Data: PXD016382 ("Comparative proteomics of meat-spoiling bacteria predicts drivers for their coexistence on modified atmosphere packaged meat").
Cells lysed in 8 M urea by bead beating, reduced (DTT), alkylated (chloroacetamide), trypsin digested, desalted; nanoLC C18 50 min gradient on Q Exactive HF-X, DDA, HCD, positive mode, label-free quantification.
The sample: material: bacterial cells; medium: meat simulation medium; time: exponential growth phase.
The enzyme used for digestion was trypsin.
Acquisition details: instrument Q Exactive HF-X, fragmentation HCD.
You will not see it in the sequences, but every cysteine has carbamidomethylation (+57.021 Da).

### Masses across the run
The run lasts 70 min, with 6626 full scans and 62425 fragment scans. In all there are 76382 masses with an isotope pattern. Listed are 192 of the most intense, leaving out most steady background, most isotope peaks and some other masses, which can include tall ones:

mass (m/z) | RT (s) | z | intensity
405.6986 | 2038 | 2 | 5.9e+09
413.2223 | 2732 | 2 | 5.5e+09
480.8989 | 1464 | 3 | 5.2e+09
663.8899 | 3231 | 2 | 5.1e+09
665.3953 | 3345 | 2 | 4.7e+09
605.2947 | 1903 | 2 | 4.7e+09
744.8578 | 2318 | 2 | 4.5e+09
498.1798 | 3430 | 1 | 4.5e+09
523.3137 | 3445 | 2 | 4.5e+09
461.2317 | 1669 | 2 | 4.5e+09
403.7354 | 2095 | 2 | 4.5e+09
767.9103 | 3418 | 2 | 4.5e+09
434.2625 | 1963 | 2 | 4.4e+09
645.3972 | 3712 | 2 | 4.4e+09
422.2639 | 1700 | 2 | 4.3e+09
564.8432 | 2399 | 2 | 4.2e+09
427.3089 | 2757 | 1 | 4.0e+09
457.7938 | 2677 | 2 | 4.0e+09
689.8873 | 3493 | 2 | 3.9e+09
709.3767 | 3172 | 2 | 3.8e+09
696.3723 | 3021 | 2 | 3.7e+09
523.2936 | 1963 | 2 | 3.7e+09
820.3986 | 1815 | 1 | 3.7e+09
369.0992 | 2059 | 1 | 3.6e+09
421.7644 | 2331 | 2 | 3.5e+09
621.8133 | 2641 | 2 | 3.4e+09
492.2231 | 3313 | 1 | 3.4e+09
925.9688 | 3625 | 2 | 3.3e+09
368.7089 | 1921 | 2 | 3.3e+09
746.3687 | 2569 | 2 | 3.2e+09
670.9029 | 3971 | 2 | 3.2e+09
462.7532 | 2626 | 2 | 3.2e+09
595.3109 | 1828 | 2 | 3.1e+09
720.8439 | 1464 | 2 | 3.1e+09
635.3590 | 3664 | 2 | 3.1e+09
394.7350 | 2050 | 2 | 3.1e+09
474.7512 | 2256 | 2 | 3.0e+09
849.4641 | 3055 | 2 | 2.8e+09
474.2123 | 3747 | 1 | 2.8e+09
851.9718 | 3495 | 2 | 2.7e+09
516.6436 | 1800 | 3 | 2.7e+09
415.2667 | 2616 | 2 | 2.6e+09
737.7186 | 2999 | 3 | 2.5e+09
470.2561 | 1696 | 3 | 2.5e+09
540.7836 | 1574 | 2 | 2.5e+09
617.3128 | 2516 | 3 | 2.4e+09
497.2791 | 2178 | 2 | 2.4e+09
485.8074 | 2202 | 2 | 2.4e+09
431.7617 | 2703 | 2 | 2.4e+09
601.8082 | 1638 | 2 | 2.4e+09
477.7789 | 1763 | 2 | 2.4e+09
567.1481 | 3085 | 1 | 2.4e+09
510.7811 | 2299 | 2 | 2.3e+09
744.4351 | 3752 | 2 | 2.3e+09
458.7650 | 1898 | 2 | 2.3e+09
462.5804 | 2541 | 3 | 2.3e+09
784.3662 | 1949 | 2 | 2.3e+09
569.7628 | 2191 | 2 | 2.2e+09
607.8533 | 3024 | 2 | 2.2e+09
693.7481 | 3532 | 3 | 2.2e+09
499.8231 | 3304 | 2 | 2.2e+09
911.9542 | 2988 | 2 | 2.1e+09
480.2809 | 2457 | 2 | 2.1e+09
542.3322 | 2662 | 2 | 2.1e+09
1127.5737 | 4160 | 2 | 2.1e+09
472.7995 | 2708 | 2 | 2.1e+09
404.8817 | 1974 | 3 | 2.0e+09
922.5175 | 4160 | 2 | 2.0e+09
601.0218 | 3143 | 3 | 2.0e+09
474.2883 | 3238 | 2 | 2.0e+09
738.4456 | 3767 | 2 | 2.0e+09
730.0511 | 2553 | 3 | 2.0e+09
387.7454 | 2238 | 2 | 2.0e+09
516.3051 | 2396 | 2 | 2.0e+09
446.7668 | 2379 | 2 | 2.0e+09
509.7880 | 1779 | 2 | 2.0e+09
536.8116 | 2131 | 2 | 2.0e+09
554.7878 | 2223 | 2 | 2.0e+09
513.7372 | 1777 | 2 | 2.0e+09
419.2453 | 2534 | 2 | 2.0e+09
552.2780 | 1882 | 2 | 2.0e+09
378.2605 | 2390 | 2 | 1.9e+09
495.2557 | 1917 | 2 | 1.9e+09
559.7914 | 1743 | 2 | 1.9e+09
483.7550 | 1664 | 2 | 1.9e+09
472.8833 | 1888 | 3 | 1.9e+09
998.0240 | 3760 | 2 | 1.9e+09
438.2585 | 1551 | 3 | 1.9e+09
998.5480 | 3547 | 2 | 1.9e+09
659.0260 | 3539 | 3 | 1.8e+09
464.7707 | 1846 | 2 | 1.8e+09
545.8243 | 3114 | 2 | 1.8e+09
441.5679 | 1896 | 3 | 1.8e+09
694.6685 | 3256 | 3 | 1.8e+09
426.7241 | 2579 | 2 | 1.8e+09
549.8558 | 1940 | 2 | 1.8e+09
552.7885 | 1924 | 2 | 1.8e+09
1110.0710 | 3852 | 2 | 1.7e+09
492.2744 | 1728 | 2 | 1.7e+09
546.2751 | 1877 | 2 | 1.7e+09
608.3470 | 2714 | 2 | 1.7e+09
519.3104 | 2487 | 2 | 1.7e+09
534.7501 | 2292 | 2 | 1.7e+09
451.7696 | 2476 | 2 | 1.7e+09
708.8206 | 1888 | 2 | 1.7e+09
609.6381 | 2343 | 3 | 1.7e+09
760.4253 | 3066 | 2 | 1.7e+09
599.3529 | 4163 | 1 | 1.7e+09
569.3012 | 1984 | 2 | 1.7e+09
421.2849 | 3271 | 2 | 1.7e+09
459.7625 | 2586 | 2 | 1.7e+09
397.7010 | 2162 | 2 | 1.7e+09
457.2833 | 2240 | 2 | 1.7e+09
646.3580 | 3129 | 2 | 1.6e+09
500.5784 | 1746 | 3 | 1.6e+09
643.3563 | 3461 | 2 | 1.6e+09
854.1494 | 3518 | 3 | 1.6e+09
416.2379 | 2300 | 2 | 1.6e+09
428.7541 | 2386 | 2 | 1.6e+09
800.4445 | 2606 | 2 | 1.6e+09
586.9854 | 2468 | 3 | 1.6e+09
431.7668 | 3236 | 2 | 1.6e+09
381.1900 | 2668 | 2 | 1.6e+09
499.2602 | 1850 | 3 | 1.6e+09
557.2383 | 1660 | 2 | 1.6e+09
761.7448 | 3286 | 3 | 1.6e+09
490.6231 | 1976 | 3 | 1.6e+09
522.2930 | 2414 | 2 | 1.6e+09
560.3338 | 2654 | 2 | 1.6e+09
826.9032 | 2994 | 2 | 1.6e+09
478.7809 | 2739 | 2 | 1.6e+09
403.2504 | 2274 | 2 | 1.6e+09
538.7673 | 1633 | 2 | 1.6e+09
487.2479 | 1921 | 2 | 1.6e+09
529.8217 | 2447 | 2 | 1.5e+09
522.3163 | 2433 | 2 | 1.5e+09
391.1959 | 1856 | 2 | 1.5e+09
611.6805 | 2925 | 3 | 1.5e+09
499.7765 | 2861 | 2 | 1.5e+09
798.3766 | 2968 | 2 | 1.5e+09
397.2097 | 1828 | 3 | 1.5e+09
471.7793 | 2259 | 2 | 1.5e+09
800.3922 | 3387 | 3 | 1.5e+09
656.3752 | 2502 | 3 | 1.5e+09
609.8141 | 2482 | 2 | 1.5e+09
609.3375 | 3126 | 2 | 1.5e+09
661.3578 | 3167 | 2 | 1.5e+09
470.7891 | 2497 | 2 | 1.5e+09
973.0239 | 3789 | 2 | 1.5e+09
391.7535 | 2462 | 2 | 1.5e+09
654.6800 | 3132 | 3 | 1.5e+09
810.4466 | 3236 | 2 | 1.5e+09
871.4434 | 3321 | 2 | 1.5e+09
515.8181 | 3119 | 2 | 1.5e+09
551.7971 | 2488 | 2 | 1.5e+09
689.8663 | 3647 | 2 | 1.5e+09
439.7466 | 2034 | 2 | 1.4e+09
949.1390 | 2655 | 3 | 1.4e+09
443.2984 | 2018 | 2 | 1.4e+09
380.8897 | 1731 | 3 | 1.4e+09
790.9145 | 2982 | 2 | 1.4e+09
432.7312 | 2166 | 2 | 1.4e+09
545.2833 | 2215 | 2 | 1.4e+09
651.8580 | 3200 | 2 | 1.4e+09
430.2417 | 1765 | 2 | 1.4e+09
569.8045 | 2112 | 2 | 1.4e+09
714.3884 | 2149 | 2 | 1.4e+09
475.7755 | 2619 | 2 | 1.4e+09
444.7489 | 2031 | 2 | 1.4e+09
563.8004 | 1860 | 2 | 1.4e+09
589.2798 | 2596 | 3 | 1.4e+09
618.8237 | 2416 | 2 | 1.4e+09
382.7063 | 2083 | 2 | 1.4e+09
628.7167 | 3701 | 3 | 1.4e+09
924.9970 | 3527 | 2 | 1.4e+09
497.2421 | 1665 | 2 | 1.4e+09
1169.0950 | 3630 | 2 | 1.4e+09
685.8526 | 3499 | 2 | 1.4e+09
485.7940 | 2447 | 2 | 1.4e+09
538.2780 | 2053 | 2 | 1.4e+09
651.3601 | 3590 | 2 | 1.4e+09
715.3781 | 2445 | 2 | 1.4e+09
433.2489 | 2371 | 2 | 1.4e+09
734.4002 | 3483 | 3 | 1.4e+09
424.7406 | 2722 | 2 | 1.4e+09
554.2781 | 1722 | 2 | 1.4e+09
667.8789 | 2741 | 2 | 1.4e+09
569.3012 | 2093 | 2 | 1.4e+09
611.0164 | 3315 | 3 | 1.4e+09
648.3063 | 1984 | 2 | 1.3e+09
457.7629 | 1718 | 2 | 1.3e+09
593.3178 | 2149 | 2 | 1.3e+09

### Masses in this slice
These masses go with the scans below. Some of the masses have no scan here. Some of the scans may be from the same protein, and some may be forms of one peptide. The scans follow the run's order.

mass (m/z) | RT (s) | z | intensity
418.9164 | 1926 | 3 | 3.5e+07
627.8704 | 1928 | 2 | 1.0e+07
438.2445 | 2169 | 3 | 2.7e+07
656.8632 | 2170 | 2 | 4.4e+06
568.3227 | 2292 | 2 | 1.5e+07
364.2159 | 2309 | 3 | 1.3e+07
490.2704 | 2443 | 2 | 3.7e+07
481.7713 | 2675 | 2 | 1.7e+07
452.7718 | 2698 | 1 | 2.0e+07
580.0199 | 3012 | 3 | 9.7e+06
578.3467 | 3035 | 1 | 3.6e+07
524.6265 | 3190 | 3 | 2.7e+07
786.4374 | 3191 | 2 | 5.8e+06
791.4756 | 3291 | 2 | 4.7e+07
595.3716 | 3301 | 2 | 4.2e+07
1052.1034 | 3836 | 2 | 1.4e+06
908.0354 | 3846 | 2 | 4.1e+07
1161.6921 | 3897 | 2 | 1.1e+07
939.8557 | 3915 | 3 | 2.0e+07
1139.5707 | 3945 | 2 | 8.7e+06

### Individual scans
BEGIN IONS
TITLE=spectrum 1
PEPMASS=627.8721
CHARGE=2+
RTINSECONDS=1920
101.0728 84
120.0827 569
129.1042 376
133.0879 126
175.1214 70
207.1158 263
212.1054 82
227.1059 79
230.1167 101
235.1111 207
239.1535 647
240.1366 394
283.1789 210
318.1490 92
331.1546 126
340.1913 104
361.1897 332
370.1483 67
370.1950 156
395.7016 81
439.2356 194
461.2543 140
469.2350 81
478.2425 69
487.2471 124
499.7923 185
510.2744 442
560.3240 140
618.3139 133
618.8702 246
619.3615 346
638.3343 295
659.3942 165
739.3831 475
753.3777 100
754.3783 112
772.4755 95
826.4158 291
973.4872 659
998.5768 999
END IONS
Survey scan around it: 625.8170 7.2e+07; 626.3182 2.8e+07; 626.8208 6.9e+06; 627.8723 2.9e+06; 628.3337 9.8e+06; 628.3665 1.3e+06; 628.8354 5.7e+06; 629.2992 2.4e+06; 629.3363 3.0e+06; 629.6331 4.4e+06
Peak identities: y1 +R = 175.12, y5 = 461.25, y6 +V = 560.32, y7 +V = 659.39, y8 +I = 772.48, y10 +PE = 998.58, y10(2+) = 499.79, b2-H2O = 239.15, b2-NH3 = 240.14, a1 = 101.07, prec-H2O(2+) = 618.87, prec-NH3(2+) = 619.36, int(GTA-H2O) = 212.11, int(GTA) = 230.12, int(PEI) = 340.19
ID: QKPEIVVGTAGR, 0.99
Protein: DEAD/DEAH box helicase (RAK27_08325, A0AAW9K1C6)

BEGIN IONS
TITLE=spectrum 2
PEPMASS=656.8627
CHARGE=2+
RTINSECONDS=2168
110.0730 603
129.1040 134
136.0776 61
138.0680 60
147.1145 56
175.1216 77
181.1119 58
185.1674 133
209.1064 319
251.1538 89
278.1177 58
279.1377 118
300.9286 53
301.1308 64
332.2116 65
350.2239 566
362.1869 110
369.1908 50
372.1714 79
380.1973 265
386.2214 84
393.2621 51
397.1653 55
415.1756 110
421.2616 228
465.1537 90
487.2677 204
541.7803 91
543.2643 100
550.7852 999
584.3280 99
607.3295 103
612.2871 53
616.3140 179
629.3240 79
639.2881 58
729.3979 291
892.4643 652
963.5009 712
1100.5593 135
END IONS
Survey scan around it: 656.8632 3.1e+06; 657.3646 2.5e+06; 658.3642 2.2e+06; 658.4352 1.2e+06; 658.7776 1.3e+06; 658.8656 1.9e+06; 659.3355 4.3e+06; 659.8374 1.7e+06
Peak identities: y1 +R = 175.12, y3 +PN = 386.22, y4 +T = 487.27, y5 +E = 616.31, y6 +I = 729.40, y7 +Y = 892.46, y8 +A = 963.50, y9 +H = 1100.56, y9(2+) = 550.79, y10(2+) +L = 607.33, b3 +VLH = 350.22, b4 +A = 421.26, b5 +Y = 584.33, y3-NH3 = 369.19, y9-H2O(2+) = 541.78, b3-H2O = 332.21, a2 = 185.17, int(HA-CO) = 181.11, int(HA) = 209.11, int(LH) = 251.15, int(HAY) = 372.17, imm H = 110.07, imm Y = 136.08
ID: VLHAYIETPNR, 0.99
Protein: DEAD/DEAH box helicase (RAK27_08325, A0AAW9K1C6)

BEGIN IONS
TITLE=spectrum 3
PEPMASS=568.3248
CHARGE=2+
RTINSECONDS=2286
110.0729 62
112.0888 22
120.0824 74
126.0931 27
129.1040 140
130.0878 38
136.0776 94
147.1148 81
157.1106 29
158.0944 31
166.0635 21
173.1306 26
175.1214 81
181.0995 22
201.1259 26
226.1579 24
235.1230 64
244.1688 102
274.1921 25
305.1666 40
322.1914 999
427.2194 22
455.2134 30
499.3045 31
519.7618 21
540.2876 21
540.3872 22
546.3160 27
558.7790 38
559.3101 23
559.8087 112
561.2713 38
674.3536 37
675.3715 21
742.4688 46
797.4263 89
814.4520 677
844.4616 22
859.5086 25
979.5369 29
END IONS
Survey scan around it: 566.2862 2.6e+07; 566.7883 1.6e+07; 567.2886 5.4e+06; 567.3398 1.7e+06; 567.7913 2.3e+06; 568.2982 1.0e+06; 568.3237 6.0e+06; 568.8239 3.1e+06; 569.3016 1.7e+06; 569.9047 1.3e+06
Peak identities: y1 +R = 175.12, y2 +F = 322.19, y8 = 979.54, b4 = 499.30, b7 +ISD = 814.45, y1-H2O = 157.11, y1-NH3 = 158.09, y2-NH3 = 305.17, b7-NH3 = 797.43, prec-NH3(2+) = 559.81, int(IS-CO) = 173.13, int(IS) = 201.13, imm R-NH3 = 112.09, imm F = 120.08
ID: RLTQISDFR, 0.98
Protein: DEAD/DEAH box helicase (RAK27_08325, A0AAW9K1C6)

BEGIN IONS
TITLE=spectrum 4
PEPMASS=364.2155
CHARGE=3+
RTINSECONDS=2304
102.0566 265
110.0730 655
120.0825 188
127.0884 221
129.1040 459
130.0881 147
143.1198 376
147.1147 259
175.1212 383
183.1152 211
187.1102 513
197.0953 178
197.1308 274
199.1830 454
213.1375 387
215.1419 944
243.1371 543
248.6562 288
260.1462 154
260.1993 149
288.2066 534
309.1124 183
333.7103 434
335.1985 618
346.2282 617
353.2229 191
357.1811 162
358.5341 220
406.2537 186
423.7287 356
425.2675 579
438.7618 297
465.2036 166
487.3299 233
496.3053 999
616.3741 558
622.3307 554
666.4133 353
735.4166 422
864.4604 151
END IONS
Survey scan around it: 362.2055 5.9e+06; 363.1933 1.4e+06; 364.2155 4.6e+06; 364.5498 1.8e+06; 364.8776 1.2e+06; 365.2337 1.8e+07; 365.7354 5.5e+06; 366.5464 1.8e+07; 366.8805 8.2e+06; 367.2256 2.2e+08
Peak identities: y1 +K = 147.11, y3 +MK = 406.25, y5 +SE = 622.33, y6 +I = 735.42, y7 +E = 864.46, y1-H2O = 129.10, y1-NH3 = 130.09, y7-H2O(2+) = 423.73, a2 = 199.18, imm E = 102.06
ID: ILEISEMKK, 0.99
Protein: DEAD/DEAH box helicase (RAK27_08325, A0AAW9K1C6)

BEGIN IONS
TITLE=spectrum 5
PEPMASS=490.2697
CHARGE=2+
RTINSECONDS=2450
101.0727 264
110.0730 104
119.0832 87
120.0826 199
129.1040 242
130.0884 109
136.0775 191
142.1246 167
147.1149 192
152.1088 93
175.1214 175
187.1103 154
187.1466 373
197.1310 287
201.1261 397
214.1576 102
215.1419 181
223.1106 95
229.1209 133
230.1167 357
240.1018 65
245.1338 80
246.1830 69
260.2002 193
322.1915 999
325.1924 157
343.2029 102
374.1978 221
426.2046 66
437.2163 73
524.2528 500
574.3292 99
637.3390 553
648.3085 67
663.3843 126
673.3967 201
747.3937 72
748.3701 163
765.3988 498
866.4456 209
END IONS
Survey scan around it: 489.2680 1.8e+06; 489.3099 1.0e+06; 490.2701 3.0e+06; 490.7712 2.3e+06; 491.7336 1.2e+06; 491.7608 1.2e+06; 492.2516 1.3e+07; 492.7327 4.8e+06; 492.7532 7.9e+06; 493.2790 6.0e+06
Against scan 3, the neutral mass is about 156.11 Da lighter. The peaks in common include that scan's y1 and y2. Moved by the same mass: scan 3's b4 to 343.20 (b3 here).
Peak identities: y1 +R = 175.12, y2 +F = 322.19, y3 +D = 437.22, y4 +S = 524.25, y5 +I = 637.34, y6 +Q = 765.40, y7 +T = 866.45, b2 +LT = 215.14, b3 +Q = 343.20, y6-H2O = 747.39, y6-NH3 = 748.37, y6-H2O(2+) = 374.20, b2-H2O = 197.13, b3-H2O = 325.19, a2 = 187.15, int(IS) = 201.13, int(TQ) = 230.12, imm Q = 101.07, imm F = 120.08
ID: LTQISDFR, 0.99
Protein: DEAD/DEAH box helicase (RAK27_08325, A0AAW9K1C6)

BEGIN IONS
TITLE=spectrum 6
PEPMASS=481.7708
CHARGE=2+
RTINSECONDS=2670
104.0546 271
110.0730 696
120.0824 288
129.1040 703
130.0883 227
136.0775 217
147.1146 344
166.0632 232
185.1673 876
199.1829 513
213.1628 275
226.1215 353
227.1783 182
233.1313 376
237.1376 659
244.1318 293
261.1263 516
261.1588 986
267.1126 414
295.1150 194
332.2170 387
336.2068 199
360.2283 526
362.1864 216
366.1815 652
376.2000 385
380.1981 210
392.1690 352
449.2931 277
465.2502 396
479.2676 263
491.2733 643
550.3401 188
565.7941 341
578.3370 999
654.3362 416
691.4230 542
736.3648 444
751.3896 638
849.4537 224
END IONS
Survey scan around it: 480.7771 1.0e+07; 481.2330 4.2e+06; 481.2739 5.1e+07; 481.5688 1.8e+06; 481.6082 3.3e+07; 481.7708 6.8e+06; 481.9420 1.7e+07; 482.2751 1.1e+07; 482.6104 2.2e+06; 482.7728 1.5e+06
Peak identities: y1 +K = 147.11, y6 = 736.36, y7 +L = 849.45, b2 +IL = 227.18, y1-NH3 = 130.09, y2-NH3 = 261.13, a2 = 199.18, imm M = 104.05
ID: ILEISEMK, 0.90
Protein: DEAD/DEAH box helicase (RAK27_08325, A0AAW9K1C6)

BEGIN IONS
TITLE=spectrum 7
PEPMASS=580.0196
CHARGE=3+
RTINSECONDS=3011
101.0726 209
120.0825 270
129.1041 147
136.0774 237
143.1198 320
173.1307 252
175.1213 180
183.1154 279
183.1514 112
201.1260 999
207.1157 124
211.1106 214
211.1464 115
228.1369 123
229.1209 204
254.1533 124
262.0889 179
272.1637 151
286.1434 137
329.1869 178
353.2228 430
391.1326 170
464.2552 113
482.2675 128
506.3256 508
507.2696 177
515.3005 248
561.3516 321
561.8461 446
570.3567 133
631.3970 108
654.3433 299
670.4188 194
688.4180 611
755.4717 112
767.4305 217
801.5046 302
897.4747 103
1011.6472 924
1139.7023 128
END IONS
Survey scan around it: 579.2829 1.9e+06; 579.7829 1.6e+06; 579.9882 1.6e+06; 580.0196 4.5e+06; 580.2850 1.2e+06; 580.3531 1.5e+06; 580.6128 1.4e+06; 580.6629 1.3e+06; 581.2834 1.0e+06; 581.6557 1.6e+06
Peak identities: y1 +R = 175.12, y6 = 631.40, y7 +G = 688.42, y8 +I = 801.50, y10 +PL = 1011.65, y10(2+) = 506.33, y11 +Q = 1139.70, y11(2+) = 570.36, y13(2+) +TV = 670.42, y15(2+) +GI = 755.47, b2 +EV = 229.12, b3 +G = 286.14, y11-H2O(2+) = 561.35, y11-NH3(2+) = 561.85, b2-H2O = 211.11, b5-H2O = 482.27, a2 = 201.13, int(PL-CO) = 183.15, int(PL) = 211.15, int(VQ) = 228.14, int(GIT-H2O) = 254.15, int(GIT) = 272.16, int(TVQ) = 329.19, imm Q = 101.07
ID: EVGITVQPLIGGASIKR, 0.99
Protein: DEAD/DEAH box helicase (RAK27_08325, A0AAW9K1C6)

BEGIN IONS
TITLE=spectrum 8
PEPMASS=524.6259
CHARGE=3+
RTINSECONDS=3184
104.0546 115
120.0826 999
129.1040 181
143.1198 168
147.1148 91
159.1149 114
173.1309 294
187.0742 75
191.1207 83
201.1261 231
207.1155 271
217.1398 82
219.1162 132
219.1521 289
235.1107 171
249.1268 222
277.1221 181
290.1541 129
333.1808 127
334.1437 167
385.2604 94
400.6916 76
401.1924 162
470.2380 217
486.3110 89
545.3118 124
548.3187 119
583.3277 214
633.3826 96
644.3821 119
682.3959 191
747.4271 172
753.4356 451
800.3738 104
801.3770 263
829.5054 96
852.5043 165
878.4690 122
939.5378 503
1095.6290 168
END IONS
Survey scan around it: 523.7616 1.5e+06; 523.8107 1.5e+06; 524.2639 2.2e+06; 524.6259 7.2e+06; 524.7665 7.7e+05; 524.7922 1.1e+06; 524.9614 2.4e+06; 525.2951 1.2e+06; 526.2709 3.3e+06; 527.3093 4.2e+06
Peak identities: y1 +K = 147.11, y3 +GE = 333.18, y4 +H = 470.24, y5 +L = 583.33, y6 +V = 682.40, y7 +A = 753.44, y8 +V = 852.50, y9 +S = 939.54, y11 +GV = 1095.63, y11(2+) = 548.32, b2 +LS = 201.13, y1-H2O = 129.10, a2 = 173.13, int(EG) = 187.07, int(SF-CO) = 207.12, int(SF) = 235.11, int(FE-CO) = 249.13, int(FE) = 277.12, int(FEG) = 334.14, imm F = 120.08
ID: LSFEGVSVAVLHGEK, 0.99
Protein: DEAD/DEAH box helicase (RAK27_08325, A0AAW9K1C6)
Probable second peptide in the scan: GIMNFTPLR [z=2] - y3 = 385.26, y4 = 486.31, y5 = 633.38, y6 = 747.43, y7 = 878.47

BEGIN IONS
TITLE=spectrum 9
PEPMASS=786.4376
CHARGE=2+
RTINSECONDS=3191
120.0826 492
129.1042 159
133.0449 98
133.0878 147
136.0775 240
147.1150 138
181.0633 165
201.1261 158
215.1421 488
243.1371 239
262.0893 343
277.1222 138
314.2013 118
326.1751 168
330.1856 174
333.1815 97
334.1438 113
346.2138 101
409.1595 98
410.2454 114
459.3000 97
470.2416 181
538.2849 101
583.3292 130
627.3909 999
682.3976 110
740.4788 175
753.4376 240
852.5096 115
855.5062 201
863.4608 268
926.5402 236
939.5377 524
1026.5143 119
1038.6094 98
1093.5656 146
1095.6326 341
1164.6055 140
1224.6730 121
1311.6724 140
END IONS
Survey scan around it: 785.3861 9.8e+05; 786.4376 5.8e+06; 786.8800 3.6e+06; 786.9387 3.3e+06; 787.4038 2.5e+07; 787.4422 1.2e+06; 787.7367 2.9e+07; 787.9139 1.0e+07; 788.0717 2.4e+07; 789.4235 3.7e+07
Same neutral mass as scan 8, in a different charge state and at about the same time. Recurring here: scan 8's y3, y4, y5, y6, y7, y8, y9 and y11.
Peak identities: y1 +K = 147.12, y3 +GE = 333.18, y4 +H = 470.24, y5 +L = 583.33, y6 +V = 682.40, y7 +A = 753.44, y8 +V = 852.51, y9 +S = 939.54, y10 +V = 1038.61, y11 +G = 1095.63, y12 +E = 1224.67, b2 +LS = 201.13, y1-H2O = 129.10, b3-H2O = 330.19, int(FEG) = 334.14, imm F = 120.08
ID: LSFEGVSVAVLHGEK, 0.99
Protein: DEAD/DEAH box helicase (RAK27_08325, A0AAW9K1C6)
Probable second peptide in the scan: EITPGHFVYCTEADIPALQAK [z=3] - b2 = 243.14, y3 = 346.21, y4 = 459.30, y6 = 627.39, y7 = 740.48, y8 = 855.51, y9 = 926.54

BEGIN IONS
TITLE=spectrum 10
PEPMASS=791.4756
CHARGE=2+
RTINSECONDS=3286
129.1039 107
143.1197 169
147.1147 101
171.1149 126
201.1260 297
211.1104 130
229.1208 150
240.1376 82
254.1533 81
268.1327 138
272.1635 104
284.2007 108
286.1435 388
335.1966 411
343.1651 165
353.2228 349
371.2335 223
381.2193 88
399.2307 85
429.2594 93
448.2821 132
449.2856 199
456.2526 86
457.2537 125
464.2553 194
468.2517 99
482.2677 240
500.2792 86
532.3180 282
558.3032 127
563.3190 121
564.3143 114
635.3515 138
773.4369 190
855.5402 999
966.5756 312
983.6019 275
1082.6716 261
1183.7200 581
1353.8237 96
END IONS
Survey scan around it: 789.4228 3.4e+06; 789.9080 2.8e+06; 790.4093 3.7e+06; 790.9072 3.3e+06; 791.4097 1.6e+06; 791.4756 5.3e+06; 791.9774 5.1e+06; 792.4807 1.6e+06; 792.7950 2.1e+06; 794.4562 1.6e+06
Compared with scan 7, the neutral mass is about 156.10 Da lighter. Shared peaks include scan 7's b2 and b3. Moved by the same mass: scan 7's y7 to 532.32 (y6 here), y10 to 855.54 (y9 here), y11 to 983.60 (y10 here).
Peak identities: y1 +K = 147.11, y6 = 532.32, y9 +PLI = 855.54, y10 +Q = 983.60, y11 +V = 1082.67, y12 +T = 1183.72, y14 +GI = 1353.82, b2 +EV = 229.12, b3 +G = 286.14, b4 +I = 399.23, b5 +T = 500.28, y1-H2O = 129.10, y8-NH3(2+) = 371.23, y10-NH3 = 966.58, b2-H2O = 211.11, b3-H2O = 268.13, b4-H2O = 381.22, b5-H2O = 482.27, a2 = 201.13, int(GI-CO) = 143.12, int(GI) = 171.11, int(GIT-H2O) = 254.15, int(GIT) = 272.16, int(LIG) = 284.20
ID: EVGITVQPLIGGASIK, 0.99
Protein: DEAD/DEAH box helicase (RAK27_08325, A0AAW9K1C6)

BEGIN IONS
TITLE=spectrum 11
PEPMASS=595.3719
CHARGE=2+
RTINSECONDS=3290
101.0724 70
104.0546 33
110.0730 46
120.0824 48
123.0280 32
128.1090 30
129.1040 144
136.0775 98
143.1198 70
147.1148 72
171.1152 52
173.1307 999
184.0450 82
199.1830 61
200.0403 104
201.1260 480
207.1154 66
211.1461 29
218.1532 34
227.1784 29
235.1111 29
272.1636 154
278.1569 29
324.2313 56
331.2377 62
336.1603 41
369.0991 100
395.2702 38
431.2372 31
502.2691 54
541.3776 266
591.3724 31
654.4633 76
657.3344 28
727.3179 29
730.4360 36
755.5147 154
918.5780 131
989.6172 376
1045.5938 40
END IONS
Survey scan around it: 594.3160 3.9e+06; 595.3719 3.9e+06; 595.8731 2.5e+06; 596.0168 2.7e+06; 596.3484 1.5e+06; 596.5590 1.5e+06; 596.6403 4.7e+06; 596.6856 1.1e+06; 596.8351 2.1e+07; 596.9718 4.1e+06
Peak identities: y1 +K = 147.11, y2 +A = 218.15, y3 +L = 331.24, y5 +PI = 541.38, y6 +L = 654.46, y7 +T = 755.51, y8 +Y = 918.58, y9 +A = 989.62, b2 +TV = 201.13, b3 +A = 272.16, y1-H2O = 129.10, a2 = 173.13, int(VA-CO) = 143.12, int(VA) = 171.12, int(IL-CO) = 199.18, int(AY-CO) = 207.12, int(LP) = 211.15, int(IL) = 227.18, int(AY) = 235.11, int(LPI) = 324.23, int(AYT) = 336.16, int(PILA) = 395.27, imm Y = 136.08
ID: TVAYTLPILAK, 0.99
Protein: DEAD/DEAH box helicase (RAK27_08325, A0AAW9K1C6)

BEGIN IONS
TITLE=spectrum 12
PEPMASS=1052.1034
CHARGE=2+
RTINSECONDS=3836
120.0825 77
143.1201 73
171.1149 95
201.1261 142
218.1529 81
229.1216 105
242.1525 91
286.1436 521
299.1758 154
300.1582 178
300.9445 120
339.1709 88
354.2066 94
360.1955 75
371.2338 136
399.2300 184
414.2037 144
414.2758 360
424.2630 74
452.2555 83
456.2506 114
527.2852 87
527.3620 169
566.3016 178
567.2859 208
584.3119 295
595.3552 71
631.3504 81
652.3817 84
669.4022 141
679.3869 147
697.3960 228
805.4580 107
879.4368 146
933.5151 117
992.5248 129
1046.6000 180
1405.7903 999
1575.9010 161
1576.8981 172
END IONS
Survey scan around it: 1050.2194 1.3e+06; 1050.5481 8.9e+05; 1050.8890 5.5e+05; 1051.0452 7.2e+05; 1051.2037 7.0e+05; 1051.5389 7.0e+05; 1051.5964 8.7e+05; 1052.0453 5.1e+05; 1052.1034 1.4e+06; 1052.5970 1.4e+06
Peak identities: y2 +AK = 218.15, y4 +PV = 414.28, y5 +L = 527.36, y7 +YD = 805.46, y8 +Q = 933.52, y9 +I = 1046.60, y12 +PYV = 1405.79, y14 +GL = 1575.90, b2 +GL = 171.11, b3 +D = 286.14, b4 +I = 399.23, b5 +Q = 527.29, b6 +G = 584.31, b7 +L = 697.40, y2-NH3 = 201.13, b6-H2O = 566.30, b6-NH3 = 567.29, b7-H2O = 679.39, a2 = 143.12, a4 = 371.23, a7 = 669.40, int(LD) = 229.12, int(IQ) = 242.15, int(IQG) = 299.18, int(PYV) = 360.20, int(DIQG) = 414.20, y14 13C = 1576.90
ID: GLDIQGLPYVIQYDLPVAK as its M+1 isotope, 0.99
Protein: DEAD/DEAH box helicase (RAK27_08325, A0AAW9K1C6)

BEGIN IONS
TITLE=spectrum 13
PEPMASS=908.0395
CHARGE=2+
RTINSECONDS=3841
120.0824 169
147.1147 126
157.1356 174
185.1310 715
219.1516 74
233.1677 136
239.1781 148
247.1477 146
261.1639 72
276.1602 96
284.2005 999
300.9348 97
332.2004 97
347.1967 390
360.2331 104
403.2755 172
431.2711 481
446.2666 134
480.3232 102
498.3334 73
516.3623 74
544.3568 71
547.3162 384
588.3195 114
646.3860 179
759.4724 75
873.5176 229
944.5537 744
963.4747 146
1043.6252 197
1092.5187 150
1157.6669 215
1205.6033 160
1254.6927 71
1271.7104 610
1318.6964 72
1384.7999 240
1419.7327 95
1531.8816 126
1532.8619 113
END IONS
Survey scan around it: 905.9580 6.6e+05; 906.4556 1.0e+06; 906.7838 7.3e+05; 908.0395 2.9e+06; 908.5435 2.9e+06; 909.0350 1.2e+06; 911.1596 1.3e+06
Peak identities: y1 +K = 147.11, y2 +E = 276.16, y3 +A = 347.20, y4 +V = 446.27, y5 +T = 547.32, y6 +V = 646.39, y7 +L = 759.47, y8 +N = 873.52, y9 +A = 944.55, y10 +V = 1043.63, y11 +N = 1157.67, y12 +N = 1271.71, y13 +I = 1384.80, y14 +F = 1531.88, b2 +AL = 185.13, b3 +V = 284.20, b4 +F = 431.27, b5 +I = 544.36, y12-NH3 = 1254.69, a2 = 157.14, a4 = 403.28, a5 = 516.36, int(VF-CO) = 219.15, int(FI-CO) = 233.17, int(VF) = 247.15, int(FI) = 261.16, int(LVF) = 360.23, imm F = 120.08
ID: ALVFINNVANLVTVAEK, 0.99
Protein: DEAD/DEAH box helicase (RAK27_08325, A0AAW9K1C6)
Probable second peptide in the scan: IAVLTLIEGTTDEEIAK [z=2] - b5 = 498.33, y9 = 963.47, y10 = 1092.52, y11 = 1205.60, y12 = 1318.70, y13 = 1419.73

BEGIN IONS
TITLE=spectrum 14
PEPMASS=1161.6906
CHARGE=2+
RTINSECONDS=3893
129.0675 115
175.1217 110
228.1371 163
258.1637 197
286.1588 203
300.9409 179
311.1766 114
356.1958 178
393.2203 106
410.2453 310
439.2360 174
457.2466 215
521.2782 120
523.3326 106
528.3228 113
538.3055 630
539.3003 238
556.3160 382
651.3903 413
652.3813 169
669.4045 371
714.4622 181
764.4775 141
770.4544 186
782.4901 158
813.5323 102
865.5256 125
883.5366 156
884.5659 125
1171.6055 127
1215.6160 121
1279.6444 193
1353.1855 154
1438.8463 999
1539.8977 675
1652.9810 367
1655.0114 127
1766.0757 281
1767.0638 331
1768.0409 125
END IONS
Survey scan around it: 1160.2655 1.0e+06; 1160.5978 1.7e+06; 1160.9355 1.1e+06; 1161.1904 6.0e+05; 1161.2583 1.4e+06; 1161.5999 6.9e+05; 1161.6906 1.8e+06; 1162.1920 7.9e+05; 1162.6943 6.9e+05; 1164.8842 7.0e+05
Peak identities: y7 = 714.46, y8 +V = 813.53, y9 +A = 884.57, y14 = 1438.85, y15 +T = 1539.90, y15(2+) = 770.45, y16 +I = 1652.98, y17 +I = 1766.08, b3 +GGL = 228.14, b4 +Q = 356.20, b5 +T = 457.25, b6 +V = 556.32, b7 +I = 669.40, b8 +I = 782.49, b9 +T = 883.54, b5-H2O = 439.24, b6-H2O = 538.31, b7-H2O = 651.39, b7-NH3 = 652.38, b8-H2O = 764.48, b9-H2O = 865.53, a6 = 528.32
ID: GGLQTVIITPSQELAVQVAAVVK as its M+1 isotope, 0.90
Protein: DEAD/DEAH box helicase (RAK27_08325, A0AAW9K1C6)

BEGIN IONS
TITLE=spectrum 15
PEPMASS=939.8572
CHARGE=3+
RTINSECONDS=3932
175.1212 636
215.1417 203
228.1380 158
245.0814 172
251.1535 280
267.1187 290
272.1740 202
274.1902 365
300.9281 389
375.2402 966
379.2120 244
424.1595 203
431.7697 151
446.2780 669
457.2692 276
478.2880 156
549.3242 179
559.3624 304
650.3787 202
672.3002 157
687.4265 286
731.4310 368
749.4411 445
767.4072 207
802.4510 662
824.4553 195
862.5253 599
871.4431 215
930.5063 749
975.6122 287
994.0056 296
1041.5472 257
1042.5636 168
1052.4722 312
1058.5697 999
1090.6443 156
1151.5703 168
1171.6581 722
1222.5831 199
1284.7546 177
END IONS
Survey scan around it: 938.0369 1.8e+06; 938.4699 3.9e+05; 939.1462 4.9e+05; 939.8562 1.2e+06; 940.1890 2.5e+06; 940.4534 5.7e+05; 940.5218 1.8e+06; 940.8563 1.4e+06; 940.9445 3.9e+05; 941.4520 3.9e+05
Peak identities: y1 +R = 175.12, y2 +V = 274.19, y3 +T = 375.24, y4 +A = 446.28, y5 +L = 559.36, y6 +Q = 687.43, y7 +D = 802.45, y8 +Q = 930.51, y9 +Q = 1058.57, y10 +L = 1171.66, y11 +L = 1284.75, b2 +LH = 251.15, b3 +Q = 379.21, b4 +V = 478.29, b5 +A = 549.32, b7 +TV = 749.44, b8 +I = 862.53, b8(2+) = 431.77, b9 +L = 975.61, b10 +D = 1090.64, b14(2+) = 767.41, y9-NH3 = 1041.55, b7-H2O = 731.43, int(QV) = 228.14, int(DE) = 245.08
ID: LHQVATVILDEADQLLQQDQLATVR, 0.99
Protein: DEAD/DEAH box helicase (RAK27_08325, A0AAW9K1C6)

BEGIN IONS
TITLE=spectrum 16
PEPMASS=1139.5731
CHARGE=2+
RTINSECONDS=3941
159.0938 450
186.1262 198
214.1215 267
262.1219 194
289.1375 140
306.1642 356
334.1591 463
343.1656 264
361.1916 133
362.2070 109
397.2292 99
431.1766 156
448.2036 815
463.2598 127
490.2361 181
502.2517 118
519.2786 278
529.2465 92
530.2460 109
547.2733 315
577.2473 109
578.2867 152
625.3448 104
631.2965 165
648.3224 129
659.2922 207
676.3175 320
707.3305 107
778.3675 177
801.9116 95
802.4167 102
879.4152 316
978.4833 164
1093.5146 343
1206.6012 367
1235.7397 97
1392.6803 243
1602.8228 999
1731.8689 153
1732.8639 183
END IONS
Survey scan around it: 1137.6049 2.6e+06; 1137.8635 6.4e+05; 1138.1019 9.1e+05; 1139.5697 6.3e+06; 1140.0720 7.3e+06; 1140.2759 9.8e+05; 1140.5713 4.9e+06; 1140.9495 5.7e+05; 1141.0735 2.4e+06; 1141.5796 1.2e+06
Peak identities: y4 = 362.21, y5 +T = 463.26, y6 +D = 578.29, y7 +E = 707.33, y8 +A = 778.37, y9 +T = 879.42, y10 +V = 978.48, y11 +D = 1093.51, y12 +L = 1206.60, y13 +W = 1392.68, y15 +PL = 1602.82, y15(2+) = 801.91, y16 +E = 1731.87, b2 +WF = 334.16, b3 +N = 448.20, b4 +V = 547.27, b5 +E = 676.32, y2-H2O = 186.13, b3-NH3 = 431.18, b4-NH3 = 530.25, b5-NH3 = 659.29, a2 = 306.16, a4 = 519.28, a5 = 648.32, int(NV) = 214.12, int(FN) = 262.12, int(NVE) = 343.17, int(FNV) = 361.19, int(PLW) = 397.23, int(FNVE) = 490.24, int(PLWLD) = 625.34, imm W = 159.09, y15(2+) 13C = 802.42, y16 13C = 1732.86
ID: WFNVEPLWLDVTAEDTSAGK, 0.99
Protein: DEAD/DEAH box helicase (RAK27_08325, A0AAW9K1C6)

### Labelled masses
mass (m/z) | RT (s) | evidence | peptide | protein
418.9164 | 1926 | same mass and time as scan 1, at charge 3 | QKPEIVVGTAGR | DEAD/DEAH box helicase (A0AAW9K1C6)
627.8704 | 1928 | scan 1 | QKPEIVVGTAGR | DEAD/DEAH box helicase (A0AAW9K1C6)
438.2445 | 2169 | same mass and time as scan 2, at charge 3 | VLHAYIETPNR | DEAD/DEAH box helicase (A0AAW9K1C6)
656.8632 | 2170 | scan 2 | VLHAYIETPNR | DEAD/DEAH box helicase (A0AAW9K1C6)
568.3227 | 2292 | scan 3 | RLTQISDFR | DEAD/DEAH box helicase (A0AAW9K1C6)
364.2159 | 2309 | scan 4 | ILEISEMKK | DEAD/DEAH box helicase (A0AAW9K1C6)
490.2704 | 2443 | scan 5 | LTQISDFR | DEAD/DEAH box helicase (A0AAW9K1C6)
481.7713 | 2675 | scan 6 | ILEISEMK | DEAD/DEAH box helicase (A0AAW9K1C6)
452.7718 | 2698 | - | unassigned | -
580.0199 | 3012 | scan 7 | EVGITVQPLIGGASIKR | DEAD/DEAH box helicase (A0AAW9K1C6)
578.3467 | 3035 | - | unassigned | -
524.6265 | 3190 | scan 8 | LSFEGVSVAVLHGEK | DEAD/DEAH box helicase (A0AAW9K1C6)
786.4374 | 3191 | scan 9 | LSFEGVSVAVLHGEK | DEAD/DEAH box helicase (A0AAW9K1C6)
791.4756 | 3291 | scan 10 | EVGITVQPLIGGASIK | DEAD/DEAH box helicase (A0AAW9K1C6)
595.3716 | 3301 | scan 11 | TVAYTLPILAK | DEAD/DEAH box helicase (A0AAW9K1C6)
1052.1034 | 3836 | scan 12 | GLDIQGLPYVIQYDLPVAK as its M+1 isotope | DEAD/DEAH box helicase (A0AAW9K1C6)
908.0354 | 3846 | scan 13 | ALVFINNVANLVTVAEK | DEAD/DEAH box helicase (A0AAW9K1C6)
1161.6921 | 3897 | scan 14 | GGLQTVIITPSQELAVQVAAVVK as its M+1 isotope | DEAD/DEAH box helicase (A0AAW9K1C6)
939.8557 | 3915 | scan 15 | LHQVATVILDEADQLLQQDQLATVR | DEAD/DEAH box helicase (A0AAW9K1C6)
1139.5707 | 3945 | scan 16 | WFNVEPLWLDVTAEDTSAGK | DEAD/DEAH box helicase (A0AAW9K1C6)

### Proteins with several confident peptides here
- Scans 1, 2, 3, 4, 5, 6, 7, 8, 9, 10, 11, 12, 13, 14, 15 and 16: 15 peptides of DEAD/DEAH box helicase (RAK27_08325, A0AAW9K1C6). These scans cover residues 48-58, 63-85, 90-106, 113-133, 136-160, 189-219, 227-267 and 296-314 of its 429 residues.